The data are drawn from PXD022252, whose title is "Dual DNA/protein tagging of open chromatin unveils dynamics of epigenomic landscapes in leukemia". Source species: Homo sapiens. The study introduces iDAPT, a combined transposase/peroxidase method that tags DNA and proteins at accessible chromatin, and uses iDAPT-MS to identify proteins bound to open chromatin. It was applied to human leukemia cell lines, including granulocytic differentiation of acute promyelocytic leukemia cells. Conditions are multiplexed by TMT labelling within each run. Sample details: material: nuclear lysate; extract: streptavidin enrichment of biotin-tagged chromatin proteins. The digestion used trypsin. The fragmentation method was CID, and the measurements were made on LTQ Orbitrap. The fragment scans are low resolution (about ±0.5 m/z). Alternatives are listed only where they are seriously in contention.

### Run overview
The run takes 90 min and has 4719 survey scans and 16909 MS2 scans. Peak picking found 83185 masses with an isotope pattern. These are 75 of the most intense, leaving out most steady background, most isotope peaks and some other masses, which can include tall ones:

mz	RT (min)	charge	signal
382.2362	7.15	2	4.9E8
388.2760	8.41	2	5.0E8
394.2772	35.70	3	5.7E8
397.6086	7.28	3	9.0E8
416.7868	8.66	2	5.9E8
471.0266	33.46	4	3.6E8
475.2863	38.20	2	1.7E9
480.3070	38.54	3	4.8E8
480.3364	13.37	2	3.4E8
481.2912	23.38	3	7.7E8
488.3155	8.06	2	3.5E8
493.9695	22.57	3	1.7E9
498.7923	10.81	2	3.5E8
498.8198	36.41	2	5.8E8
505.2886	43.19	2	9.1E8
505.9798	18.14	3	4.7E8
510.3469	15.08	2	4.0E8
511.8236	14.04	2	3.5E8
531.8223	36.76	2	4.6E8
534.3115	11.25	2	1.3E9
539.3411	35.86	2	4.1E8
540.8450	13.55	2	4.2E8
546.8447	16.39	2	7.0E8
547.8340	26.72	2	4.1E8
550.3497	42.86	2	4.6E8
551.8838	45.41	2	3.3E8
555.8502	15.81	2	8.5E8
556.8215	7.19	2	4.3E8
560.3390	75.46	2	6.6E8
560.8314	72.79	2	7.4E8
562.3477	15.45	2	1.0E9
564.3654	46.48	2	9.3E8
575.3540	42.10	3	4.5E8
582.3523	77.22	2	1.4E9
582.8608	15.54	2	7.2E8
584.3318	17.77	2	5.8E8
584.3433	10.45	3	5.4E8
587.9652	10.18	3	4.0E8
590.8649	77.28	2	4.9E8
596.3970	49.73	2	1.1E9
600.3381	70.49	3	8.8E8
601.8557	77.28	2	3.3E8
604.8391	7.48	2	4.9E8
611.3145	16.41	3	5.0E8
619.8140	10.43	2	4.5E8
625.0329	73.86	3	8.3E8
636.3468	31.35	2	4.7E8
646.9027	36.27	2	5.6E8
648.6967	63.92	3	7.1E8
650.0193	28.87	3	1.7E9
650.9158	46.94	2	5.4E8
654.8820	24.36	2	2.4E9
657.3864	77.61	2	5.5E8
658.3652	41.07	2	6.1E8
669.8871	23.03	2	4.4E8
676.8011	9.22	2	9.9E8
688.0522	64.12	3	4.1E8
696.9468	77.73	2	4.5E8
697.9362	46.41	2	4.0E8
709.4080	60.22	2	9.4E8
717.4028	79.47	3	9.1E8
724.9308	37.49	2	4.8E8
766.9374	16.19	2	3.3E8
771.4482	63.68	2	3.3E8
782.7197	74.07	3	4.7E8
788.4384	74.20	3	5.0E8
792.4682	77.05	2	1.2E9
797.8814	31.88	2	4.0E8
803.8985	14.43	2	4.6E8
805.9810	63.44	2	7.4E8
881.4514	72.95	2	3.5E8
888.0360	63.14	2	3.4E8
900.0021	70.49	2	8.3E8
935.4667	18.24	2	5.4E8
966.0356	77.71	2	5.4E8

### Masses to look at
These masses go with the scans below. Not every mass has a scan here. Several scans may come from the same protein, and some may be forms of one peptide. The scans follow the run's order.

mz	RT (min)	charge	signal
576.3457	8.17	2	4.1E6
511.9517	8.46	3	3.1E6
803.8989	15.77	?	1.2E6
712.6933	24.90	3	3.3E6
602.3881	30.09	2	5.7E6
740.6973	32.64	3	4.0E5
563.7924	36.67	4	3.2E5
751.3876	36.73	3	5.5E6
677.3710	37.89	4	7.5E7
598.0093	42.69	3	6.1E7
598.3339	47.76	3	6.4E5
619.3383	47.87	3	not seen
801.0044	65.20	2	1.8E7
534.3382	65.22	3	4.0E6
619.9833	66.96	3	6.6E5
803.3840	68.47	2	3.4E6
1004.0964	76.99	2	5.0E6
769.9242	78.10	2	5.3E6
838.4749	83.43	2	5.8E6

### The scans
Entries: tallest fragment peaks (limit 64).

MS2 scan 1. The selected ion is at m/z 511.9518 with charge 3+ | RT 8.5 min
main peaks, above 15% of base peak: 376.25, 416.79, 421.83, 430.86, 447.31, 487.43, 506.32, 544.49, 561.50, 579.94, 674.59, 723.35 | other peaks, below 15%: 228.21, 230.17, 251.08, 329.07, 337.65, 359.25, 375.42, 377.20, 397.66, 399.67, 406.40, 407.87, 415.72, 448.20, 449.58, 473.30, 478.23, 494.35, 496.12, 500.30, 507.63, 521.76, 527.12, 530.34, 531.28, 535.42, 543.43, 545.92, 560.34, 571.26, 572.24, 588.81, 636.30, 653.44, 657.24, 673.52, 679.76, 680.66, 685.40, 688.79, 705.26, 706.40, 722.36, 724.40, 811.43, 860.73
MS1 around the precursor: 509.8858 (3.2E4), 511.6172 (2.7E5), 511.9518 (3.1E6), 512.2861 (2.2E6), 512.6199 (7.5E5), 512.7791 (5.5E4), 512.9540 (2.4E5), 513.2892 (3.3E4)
Match: [+229.1629]-ENYSHLNAK[+229.1629] [firm]
Assignments: 561.50: y3; 430.86: b5²⁺; 506.32: precursor-H2O³⁺; 487.43: b6²⁺; 421.83: b5-H2O²⁺; 544.49: b7²⁺; 674.59: y4; 723.35: b4; 447.31: y2; 376.25: y1; 579.94: b8²⁺; 473.30: b2; 724.40: b4 isotope; 406.40: y5²⁺; 705.26: b4-H2O; 636.30: b3; 448.20: y2 isotope; 706.40: b4-H2O isotope; 377.20: y1 isotope; 337.65: y4²⁺; 535.42: b7-H2O²⁺; 543.43: y3-H2O; 588.81: y8²⁺

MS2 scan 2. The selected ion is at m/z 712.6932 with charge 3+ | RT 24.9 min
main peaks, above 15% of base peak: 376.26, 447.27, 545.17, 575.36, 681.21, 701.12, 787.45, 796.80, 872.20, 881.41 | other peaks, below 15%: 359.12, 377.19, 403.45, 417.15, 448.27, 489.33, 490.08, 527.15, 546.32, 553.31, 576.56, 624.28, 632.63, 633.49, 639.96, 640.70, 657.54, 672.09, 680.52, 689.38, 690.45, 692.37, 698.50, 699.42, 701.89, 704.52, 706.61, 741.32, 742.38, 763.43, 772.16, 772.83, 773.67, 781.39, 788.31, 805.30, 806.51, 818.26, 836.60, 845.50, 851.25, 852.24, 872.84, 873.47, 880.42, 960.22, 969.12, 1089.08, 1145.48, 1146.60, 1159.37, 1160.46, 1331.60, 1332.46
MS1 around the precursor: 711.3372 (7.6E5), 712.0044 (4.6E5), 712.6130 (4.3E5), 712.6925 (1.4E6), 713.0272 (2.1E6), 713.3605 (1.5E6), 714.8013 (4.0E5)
Match: SLSEQPVMDTATATEQAK[+229.1629] [firm]
Assignments: 376.26: y1; 796.80: y13²⁺; 575.36: y3; 447.27: y2; 787.45: y5-H2O or y13-H2O²⁺; 545.17: b5; 772.83: b15-H2O²⁺ or b15-NH3²⁺; 698.50: y11²⁺; 657.54: b13-H2O²⁺; 448.27: y2 isotope; 377.19: y1 isotope; 805.30: y5; 489.33: y7²⁺; 704.52: y4; 741.32: b7; 845.50: b16²⁺; 546.32: b5 isotope; 527.15: b5-H2O; 781.39: b15²⁺; 1159.37: b11; 1331.60: b13; 417.15: b4

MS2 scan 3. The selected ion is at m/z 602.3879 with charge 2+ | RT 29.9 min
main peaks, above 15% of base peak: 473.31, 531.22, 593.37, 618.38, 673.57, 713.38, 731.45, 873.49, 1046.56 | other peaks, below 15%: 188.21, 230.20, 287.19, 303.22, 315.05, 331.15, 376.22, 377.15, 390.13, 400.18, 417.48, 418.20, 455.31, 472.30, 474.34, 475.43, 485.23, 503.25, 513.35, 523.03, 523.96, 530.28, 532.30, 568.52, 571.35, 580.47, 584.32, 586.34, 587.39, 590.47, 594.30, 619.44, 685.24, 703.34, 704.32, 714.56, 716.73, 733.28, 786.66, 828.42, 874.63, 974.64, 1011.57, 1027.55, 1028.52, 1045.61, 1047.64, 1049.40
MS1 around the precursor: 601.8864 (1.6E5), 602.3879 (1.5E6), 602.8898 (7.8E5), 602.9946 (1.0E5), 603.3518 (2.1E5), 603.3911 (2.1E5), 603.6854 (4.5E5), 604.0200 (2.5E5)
Match: [+229.1629]-TSISIPK[+229.1629] [good]
Assignments: 473.31: y2; 731.45: b5; 593.37: precursor-H2O²⁺; 673.57: y4; 618.38: b4; 713.38: b5-H2O; 531.22: b3; 873.49: y6; 418.20: b2; 331.15: b1; 474.34: y2 isotope; 786.66: y5; 376.22: y1; 503.25: a3; 703.34: a5; 586.34: y3; 513.35: b3-H2O; 714.56: b5-H2O isotope; 874.63: y6 isotope; 390.13: a2; 400.18: b2-H2O; 303.22: a1; 532.30: b3 isotope; 619.44: b4 isotope; 377.15: y1 isotope; 828.42: b6

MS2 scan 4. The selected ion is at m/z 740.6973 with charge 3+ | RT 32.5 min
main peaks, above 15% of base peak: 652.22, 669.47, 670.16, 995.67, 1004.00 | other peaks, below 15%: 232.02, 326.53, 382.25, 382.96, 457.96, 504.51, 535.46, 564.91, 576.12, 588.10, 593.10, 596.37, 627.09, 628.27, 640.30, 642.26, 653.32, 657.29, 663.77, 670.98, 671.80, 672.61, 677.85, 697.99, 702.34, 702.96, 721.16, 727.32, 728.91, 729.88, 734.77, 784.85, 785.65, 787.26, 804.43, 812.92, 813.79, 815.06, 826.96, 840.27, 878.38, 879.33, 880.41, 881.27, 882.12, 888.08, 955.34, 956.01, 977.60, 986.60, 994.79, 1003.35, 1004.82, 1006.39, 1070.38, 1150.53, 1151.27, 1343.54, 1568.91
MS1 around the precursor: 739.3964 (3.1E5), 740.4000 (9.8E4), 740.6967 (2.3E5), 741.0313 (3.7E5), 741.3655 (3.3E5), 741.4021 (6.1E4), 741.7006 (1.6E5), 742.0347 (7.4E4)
Match: no peptide assigned

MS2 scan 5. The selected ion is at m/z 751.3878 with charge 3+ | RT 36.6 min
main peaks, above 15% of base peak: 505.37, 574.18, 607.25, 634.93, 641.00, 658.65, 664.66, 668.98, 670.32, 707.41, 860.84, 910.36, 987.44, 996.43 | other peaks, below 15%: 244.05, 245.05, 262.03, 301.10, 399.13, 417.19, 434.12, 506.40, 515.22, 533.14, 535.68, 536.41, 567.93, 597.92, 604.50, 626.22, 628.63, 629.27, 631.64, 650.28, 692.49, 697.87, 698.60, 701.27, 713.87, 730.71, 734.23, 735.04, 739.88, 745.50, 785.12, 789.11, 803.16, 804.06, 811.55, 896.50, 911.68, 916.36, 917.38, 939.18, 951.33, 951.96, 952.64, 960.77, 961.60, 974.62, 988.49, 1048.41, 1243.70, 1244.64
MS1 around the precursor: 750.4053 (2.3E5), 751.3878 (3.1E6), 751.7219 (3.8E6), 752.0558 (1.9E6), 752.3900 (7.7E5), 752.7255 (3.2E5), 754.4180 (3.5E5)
Match: [+229.1629]-QLVARPDVVEMHDVTAQD [firm]
Assignments: 707.41: b17³⁺; 910.36: b14²⁺; 574.18: b13³⁺; 860.84: b13²⁺; 607.25: b14³⁺; 996.43: b16²⁺; 664.66: b16³⁺; 641.00: b15³⁺; 505.37: b7²⁺; 987.44: b16-H2O²⁺ or b16-NH3²⁺; 668.98: b10²⁺; 960.77: b15²⁺; 803.16: b12²⁺; 951.96: b15-NH3²⁺ or b15-H2O²⁺; 745.50: precursor-H2O³⁺; 604.50: b9²⁺; 244.05: y2-H2O; 434.12: y4; 262.03: y2; 1243.70: y11; 916.36: y8; 1244.64: y11 isotope

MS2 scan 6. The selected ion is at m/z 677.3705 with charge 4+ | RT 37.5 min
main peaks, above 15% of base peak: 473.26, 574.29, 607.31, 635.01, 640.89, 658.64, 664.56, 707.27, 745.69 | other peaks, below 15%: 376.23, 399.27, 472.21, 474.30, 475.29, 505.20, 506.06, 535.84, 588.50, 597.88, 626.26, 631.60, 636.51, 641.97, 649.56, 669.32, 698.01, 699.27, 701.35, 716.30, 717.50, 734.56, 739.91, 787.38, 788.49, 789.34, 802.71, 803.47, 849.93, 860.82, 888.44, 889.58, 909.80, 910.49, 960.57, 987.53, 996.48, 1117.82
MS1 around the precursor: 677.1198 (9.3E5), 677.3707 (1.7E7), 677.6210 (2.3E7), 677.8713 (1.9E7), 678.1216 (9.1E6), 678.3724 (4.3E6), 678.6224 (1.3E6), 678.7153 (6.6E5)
Compared with scan 5, this peptide measures about 454.31 Da heavier. Recurring here: scan 5's b7²⁺, b10²⁺, b13³⁺, b14³⁺, b15³⁺, b16²⁺ and b16³⁺. Shifted by that mass: that scan's y2 to 716.30 (y4 here), y4 to 888.44 (y6 here).
Match: [+229.1629]-QLVARPDVVEMHDVTAQDPK[+229.1629] [firm]
Assignments: 745.69: b18³⁺ or y18³⁺; 473.26: y2; 574.29: b13³⁺; 607.31: b14³⁺; 707.27: b17³⁺ or y17-H2O³⁺; 658.64: b16-H2O³⁺ or b16-NH3³⁺; 640.89: b15³⁺; 664.56: b16³⁺; 669.32: b10²⁺; 716.30: y4; 474.30: y2 isotope; 787.38: y5; 888.44: y6; 734.56: b11²⁺; 505.20: b7²⁺; 996.48: b16²⁺; 987.53: y7; 889.58: y6 isotope; 376.23: y1; 699.27: y4-NH3; 788.49: y5 isotope

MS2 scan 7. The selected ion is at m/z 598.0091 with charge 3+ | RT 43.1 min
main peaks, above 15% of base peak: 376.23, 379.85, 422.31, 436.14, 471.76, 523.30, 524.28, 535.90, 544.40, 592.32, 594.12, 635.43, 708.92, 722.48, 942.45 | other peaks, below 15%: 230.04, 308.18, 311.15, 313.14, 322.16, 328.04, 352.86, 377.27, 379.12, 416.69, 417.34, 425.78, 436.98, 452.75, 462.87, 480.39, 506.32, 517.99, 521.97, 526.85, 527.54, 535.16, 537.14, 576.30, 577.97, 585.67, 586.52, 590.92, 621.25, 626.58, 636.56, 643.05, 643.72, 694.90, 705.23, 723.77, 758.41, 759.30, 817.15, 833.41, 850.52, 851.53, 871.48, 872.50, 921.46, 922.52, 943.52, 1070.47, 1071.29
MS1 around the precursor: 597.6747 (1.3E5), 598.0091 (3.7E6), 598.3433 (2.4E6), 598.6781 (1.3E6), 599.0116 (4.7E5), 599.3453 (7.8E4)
Match: [+229.1629]-LYHDIAQQAFK[+229.1629] [firm]
Assignments: 635.43: b9²⁺; 535.90: b7²⁺; 523.30: y2; 592.32: precursor-H2O³⁺; 379.85: b4²⁺; 471.76: b6²⁺; 376.23: y1; 722.48: y4; 436.14: b5²⁺; 708.92: b10²⁺; 524.28: y2 isotope; 942.45: b6; 871.48: b5; 758.41: b4; 921.46: y6; 943.52: b6 isotope; 850.52: y5; 872.50: b5 isotope; 1070.47: b7; 377.27: y1 isotope; 1071.29: b7 isotope; 643.72: y9²⁺; 833.41: y5-NH3; 851.53: y5 isotope; 922.52: y6 isotope; 759.30: b4 isotope; 576.30: y3-H2O; 322.16: b3²⁺

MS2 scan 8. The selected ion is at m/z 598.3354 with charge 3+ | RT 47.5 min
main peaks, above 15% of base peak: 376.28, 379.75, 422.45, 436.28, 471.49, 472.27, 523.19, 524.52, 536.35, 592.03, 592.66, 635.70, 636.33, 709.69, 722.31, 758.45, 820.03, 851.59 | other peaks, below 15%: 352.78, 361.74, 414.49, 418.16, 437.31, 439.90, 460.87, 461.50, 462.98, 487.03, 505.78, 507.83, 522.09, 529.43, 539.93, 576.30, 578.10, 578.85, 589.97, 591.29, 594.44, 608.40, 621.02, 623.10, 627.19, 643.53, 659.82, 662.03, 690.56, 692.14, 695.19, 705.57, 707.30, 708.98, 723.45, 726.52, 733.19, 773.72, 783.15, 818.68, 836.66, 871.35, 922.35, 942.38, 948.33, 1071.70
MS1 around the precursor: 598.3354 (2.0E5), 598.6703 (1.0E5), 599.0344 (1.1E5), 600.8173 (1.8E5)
Relative to scan 7, this peptide measures about 0.98 Da heavier. The peaks in common include scan 7's b4, b4²⁺, b5²⁺, b6²⁺, b7²⁺, y1, y2 and y4.
Match: [+229.1629]-LYHDIAQ[+0.9840]QAFK[+229.1629] [firm]
Assignments: 523.19: y2; 536.35: b7²⁺; 636.33: b9²⁺; 376.28: y1; 379.75: b4²⁺; 471.49: b6²⁺; 436.28: b5²⁺; 709.69: b10²⁺; 722.31: y4; 592.66: precursor-H2O³⁺; 851.59: y5; 758.45: b4; 922.35: y6; 643.53: b3; 1071.70: b7; 723.45: y4 isotope; 594.44: y3

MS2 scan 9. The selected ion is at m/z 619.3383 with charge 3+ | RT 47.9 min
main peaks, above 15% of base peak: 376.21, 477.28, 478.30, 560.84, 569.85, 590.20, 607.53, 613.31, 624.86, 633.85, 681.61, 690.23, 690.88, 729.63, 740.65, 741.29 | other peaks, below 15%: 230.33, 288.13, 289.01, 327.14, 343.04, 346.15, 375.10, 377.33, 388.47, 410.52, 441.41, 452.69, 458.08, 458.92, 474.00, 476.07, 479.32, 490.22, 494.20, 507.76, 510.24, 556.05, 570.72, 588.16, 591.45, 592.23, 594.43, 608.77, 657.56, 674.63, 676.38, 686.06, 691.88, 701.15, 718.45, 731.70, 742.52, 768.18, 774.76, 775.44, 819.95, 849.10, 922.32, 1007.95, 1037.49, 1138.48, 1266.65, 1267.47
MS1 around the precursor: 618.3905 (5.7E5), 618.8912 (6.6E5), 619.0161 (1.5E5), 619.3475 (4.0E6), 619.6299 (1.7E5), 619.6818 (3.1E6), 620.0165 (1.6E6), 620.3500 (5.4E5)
Match: [+229.1629]-LN[+0.9840]ESTFDTQITK[+229.1629] [good]
Assignments: 477.28: y2; 690.23: b10²⁺; 741.29: b11²⁺; 376.21: y1; 590.20: y3; 633.85: b9²⁺; 624.86: b9-H2O²⁺; 569.85: b8²⁺; 613.31: precursor-H2O³⁺; 681.61: b10-H2O²⁺; 478.30: y2 isotope; 560.84: b8-H2O²⁺; 1037.49: b7; 922.32: b6; 775.44: b5; 1266.65: b9; 1267.47: b9 isotope; 377.33: y1 isotope; 452.69: b6-H2O²⁺; 718.45: y4; 343.04: b1; 1138.48: b8

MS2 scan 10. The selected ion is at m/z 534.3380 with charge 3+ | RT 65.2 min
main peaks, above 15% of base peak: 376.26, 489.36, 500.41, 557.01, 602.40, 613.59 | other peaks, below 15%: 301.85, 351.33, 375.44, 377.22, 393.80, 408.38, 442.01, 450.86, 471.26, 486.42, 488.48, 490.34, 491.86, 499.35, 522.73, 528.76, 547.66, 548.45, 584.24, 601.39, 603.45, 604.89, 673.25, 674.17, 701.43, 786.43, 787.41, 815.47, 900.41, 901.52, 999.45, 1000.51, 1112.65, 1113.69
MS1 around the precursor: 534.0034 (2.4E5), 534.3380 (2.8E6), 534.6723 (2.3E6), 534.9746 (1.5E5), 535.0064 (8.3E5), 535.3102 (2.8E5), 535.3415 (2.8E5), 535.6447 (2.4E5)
Match: [+229.1629]-DLSQILVNIK[+229.1629] [firm]
Assignments: 557.01: b8²⁺; 613.59: b9²⁺; 489.36: y2; 376.26: y1; 490.34: y2 isotope; 377.22: y1 isotope; 786.43: b5; 673.25: b4; 408.38: y5²⁺; 393.80: b5²⁺; 1112.65: b8; 787.41: b5 isotope; 674.17: b4 isotope; 1113.69: b8 isotope

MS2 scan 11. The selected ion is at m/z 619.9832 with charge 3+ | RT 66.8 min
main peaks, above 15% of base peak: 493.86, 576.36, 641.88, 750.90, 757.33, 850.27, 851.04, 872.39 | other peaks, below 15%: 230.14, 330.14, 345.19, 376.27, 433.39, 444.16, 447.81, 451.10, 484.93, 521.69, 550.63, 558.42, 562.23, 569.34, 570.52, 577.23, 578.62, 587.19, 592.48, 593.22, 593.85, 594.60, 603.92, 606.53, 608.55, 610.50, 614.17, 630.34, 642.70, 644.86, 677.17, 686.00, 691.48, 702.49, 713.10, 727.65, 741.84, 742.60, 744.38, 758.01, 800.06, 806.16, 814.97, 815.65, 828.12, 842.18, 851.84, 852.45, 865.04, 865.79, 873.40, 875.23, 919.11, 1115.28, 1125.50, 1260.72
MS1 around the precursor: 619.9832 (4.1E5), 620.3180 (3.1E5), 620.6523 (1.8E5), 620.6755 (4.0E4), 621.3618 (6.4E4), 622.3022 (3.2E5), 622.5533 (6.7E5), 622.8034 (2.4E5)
Match: [+229.1629]-DVWLEWSDAEK[+229.1629] and a sodium ion in place of a proton (+21.982 Da), position not fixed by the fragments [good]
Assignments: 493.86: y6²⁺; 641.88: b8²⁺; 872.39: b5; 576.36: y3; 757.33: y10²⁺; 345.19: b1; 614.17: precursor-H2O³⁺; 376.27: y1; 873.40: b5 isotope; 484.93: y6-H2O²⁺; 577.23: y3 isotope; 444.16: b2; 741.84: b10²⁺; 630.34: b3

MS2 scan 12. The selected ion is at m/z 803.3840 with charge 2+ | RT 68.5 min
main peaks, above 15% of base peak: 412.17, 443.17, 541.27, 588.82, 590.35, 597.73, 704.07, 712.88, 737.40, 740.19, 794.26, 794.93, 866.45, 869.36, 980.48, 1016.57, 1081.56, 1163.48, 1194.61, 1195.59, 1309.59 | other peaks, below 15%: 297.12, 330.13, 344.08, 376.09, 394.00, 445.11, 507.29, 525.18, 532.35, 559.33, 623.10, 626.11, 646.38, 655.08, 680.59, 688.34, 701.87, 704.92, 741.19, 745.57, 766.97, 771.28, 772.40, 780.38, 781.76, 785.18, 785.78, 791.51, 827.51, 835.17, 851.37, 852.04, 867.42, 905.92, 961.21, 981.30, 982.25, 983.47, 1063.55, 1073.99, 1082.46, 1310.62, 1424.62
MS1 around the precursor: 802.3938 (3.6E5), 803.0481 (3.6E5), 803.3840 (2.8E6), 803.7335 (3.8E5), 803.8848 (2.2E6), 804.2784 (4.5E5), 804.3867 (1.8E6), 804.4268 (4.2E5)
Match: [+229.1629]-NVFFENTIDDY [firm]
Assignments: 1194.61: b8; 590.35: b3; 1016.57: y8; 737.40: b4; 866.45: b5; 794.26: precursor-H2O²⁺; 1081.56: b7; 980.48: b6; 412.17: y3; 869.36: y7; 1309.59: b9; 1163.48: y9; 740.19: y6; 443.17: b2; 1195.59: b8 isotope; 626.11: y5; 1424.62: b10; 297.12: y2; 525.18: y4; 1082.46: b7 isotope; 344.08: b1; 867.42: b5 isotope; 1063.55: b7-H2O; 851.37: y7-H2O; 981.30: b6 isotope; 1310.62: b9 isotope; 741.19: y6 isotope; 507.29: y4-H2O

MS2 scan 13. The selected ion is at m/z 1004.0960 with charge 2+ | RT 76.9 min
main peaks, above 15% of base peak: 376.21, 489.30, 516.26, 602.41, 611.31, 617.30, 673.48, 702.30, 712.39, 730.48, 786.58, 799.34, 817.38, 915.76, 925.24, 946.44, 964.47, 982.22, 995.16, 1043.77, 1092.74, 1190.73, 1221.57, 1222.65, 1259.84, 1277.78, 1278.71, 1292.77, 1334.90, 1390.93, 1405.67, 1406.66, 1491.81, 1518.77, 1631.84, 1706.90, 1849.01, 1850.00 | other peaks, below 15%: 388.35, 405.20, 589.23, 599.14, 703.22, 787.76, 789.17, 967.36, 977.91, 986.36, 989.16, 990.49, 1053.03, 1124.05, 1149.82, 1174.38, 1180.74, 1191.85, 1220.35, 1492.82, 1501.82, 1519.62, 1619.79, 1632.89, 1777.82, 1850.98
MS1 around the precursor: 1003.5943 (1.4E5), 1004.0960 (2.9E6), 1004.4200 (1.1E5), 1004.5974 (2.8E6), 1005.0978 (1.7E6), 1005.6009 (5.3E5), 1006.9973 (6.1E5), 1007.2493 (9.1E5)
Match: [+229.1629]-ASQTLSFQEIALLK[+229.1629] [firm]
Assignments: 1277.78: y9; 1221.57: b9; 1334.90: b10; 1405.67: b11; 673.48: y4; 730.48: b5; 1518.77: b12; 995.16: precursor-H2O²⁺; 602.41: y3; 376.21: y1; 817.38: b6; 786.58: y5; 1190.73: y8; 1631.84: b13; 1092.74: b8; 915.76: y6; 489.30: y2; 1390.93: y10; 617.30: b4; 1491.81: y11; 1043.77: y7; 1706.90: y13; 964.47: b7; 946.44: b7-H2O; 1222.65: b9 isotope; 516.26: b3; 1278.71: y9 isotope; 1259.84: y9-H2O; 1406.66: b11 isotope; 712.39: b5-H2O; 702.30: a5; 799.34: b6-H2O; 1619.79: y12; 589.23: a4; 388.35: b2; 1519.62: b12 isotope; 787.76: y5 isotope; 599.14: b4-H2O; 1191.85: y8 isotope; 1632.89: b13 isotope; 1492.82: y11 isotope; 1501.82: b12-NH3

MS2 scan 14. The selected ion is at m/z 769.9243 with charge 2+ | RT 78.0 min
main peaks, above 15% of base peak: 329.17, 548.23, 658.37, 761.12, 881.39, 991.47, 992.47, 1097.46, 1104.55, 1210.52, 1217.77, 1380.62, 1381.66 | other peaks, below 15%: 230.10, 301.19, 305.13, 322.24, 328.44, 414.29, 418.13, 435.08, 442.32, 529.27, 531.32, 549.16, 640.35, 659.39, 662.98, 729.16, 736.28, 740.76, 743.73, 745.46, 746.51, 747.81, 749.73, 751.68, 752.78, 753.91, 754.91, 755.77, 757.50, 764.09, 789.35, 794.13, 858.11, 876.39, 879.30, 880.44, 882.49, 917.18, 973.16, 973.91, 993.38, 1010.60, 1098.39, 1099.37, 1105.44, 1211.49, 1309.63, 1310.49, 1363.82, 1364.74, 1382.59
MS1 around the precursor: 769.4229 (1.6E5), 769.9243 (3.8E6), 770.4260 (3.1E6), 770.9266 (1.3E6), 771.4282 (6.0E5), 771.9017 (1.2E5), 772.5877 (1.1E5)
Match: [+229.1629]-VISESMDILFR [firm]
Assignments: 991.47: b7; 548.23: y4; 1210.52: y10; 1097.46: y9; 881.39: y7; 1217.77: b9; 1104.55: b8; 658.37: b4; 329.17: b1; 761.12: precursor-H2O²⁺; 442.32: b2; 549.16: y4 isotope; 301.19: a1; 1211.49: y10 isotope; 745.46: b5; 1010.60: y8; 1098.39: y9 isotope; 1364.74: b10; 529.27: b3; 305.13: y2-NH3; 876.39: b6; 531.32: y4-NH3; 882.49: y7 isotope; 1105.44: b8 isotope; 659.39: b4 isotope; 418.13: y3-NH3; 414.29: a2; 640.35: b4-H2O; 746.51: b5 isotope; 322.24: y2

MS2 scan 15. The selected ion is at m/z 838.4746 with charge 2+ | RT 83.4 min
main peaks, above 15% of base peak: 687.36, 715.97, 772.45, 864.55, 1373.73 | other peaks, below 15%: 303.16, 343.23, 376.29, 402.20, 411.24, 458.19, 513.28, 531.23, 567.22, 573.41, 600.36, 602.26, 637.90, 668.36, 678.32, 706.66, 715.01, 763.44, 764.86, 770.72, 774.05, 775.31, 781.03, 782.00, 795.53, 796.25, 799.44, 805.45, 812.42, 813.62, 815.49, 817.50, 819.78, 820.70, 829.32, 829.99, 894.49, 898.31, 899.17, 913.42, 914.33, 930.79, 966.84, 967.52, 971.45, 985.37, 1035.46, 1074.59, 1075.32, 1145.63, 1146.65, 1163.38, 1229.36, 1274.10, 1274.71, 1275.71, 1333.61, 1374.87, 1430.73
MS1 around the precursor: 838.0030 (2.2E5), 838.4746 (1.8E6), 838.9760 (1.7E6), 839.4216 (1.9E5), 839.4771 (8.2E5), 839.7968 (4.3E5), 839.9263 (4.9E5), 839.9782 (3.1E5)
Match: [+229.1629]-LGLSYTPLAEVGLN [firm]
Assignments: 864.55: b6; 1373.73: b11; 812.42: y8; 1274.71: b10; 1145.63: b9; 763.44: b5; 1430.73: b12; 1074.59: b8; 913.42: y9; 402.20: y4; 513.28: b3; 531.23: y5; 602.26: y6; 1275.71: b10 isotope; 1374.87: b11 isotope; 303.16: y3; 1146.65: b9 isotope; 813.62: y8 isotope; 914.33: y9 isotope

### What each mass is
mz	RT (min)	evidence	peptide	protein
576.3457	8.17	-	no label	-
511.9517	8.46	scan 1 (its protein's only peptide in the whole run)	[+229.1629]-ENYSHLNAK[+229.1629]	PHF20L1 (rests on one peptide)
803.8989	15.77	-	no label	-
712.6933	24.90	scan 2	SLSEQPVMDTATATEQAK[+229.1629]	NELFE
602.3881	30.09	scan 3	[+229.1629]-TSISIPK[+229.1629]	-
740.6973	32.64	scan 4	no label	-
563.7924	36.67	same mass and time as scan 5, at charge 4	[+229.1629]-QLVARPDVVEMHDVTAQD	SF3B2
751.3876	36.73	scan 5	[+229.1629]-QLVARPDVVEMHDVTAQD	SF3B2
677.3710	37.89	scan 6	[+229.1629]-QLVARPDVVEMHDVTAQDPK[+229.1629]	SF3B2
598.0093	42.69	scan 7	[+229.1629]-LYHDIAQQAFK[+229.1629]	EIF3A
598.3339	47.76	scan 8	[+229.1629]-LYHDIAQ[+0.9840]QAFK[+229.1629]	EIF3A
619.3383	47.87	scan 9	[+229.1629]-LN[+0.9840]ESTFDTQITK[+229.1629]	PRKDC
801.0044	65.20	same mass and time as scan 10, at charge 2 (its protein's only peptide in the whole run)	[+229.1629]-DLSQILVNIK[+229.1629]	EPC1 (rests on one peptide)
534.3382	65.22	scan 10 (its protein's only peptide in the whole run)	[+229.1629]-DLSQILVNIK[+229.1629]	EPC1 (rests on one peptide)
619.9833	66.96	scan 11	[+229.1629]-DVWLEWSDAEK[+229.1629] with a sodium ion in place of a proton (+21.982 Da); the site is not settled	DHX29
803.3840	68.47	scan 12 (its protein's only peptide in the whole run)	[+229.1629]-NVFFENTIDDY	SCAI (rests on one peptide)
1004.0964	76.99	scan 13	[+229.1629]-ASQTLSFQEIALLK[+229.1629]	DHX29
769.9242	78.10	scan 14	[+229.1629]-VISESMDILFR	UFSP2
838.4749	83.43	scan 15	[+229.1629]-LGLSYTPLAEVGLN	PRKDC

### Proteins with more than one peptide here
- Scans 5 and 6: 2 peptides of Splicing factor 3B subunit 2 (SF3B2, Q13435). These scans cover residues 467-486 of its 895 residues.
- Scans 9 and 15: 2 peptides of DNA-dependent protein kinase catalytic subunit (PRKDC, P78527). These scans cover residues 758-771 and 1858-1869 of its 4128 residues.
- Scans 11 and 13: 2 peptides of ATP-dependent RNA helicase DHX29 (DHX29, Q7Z478). These scans cover residues 464-474 and 1204-1217 of its 1369 residues.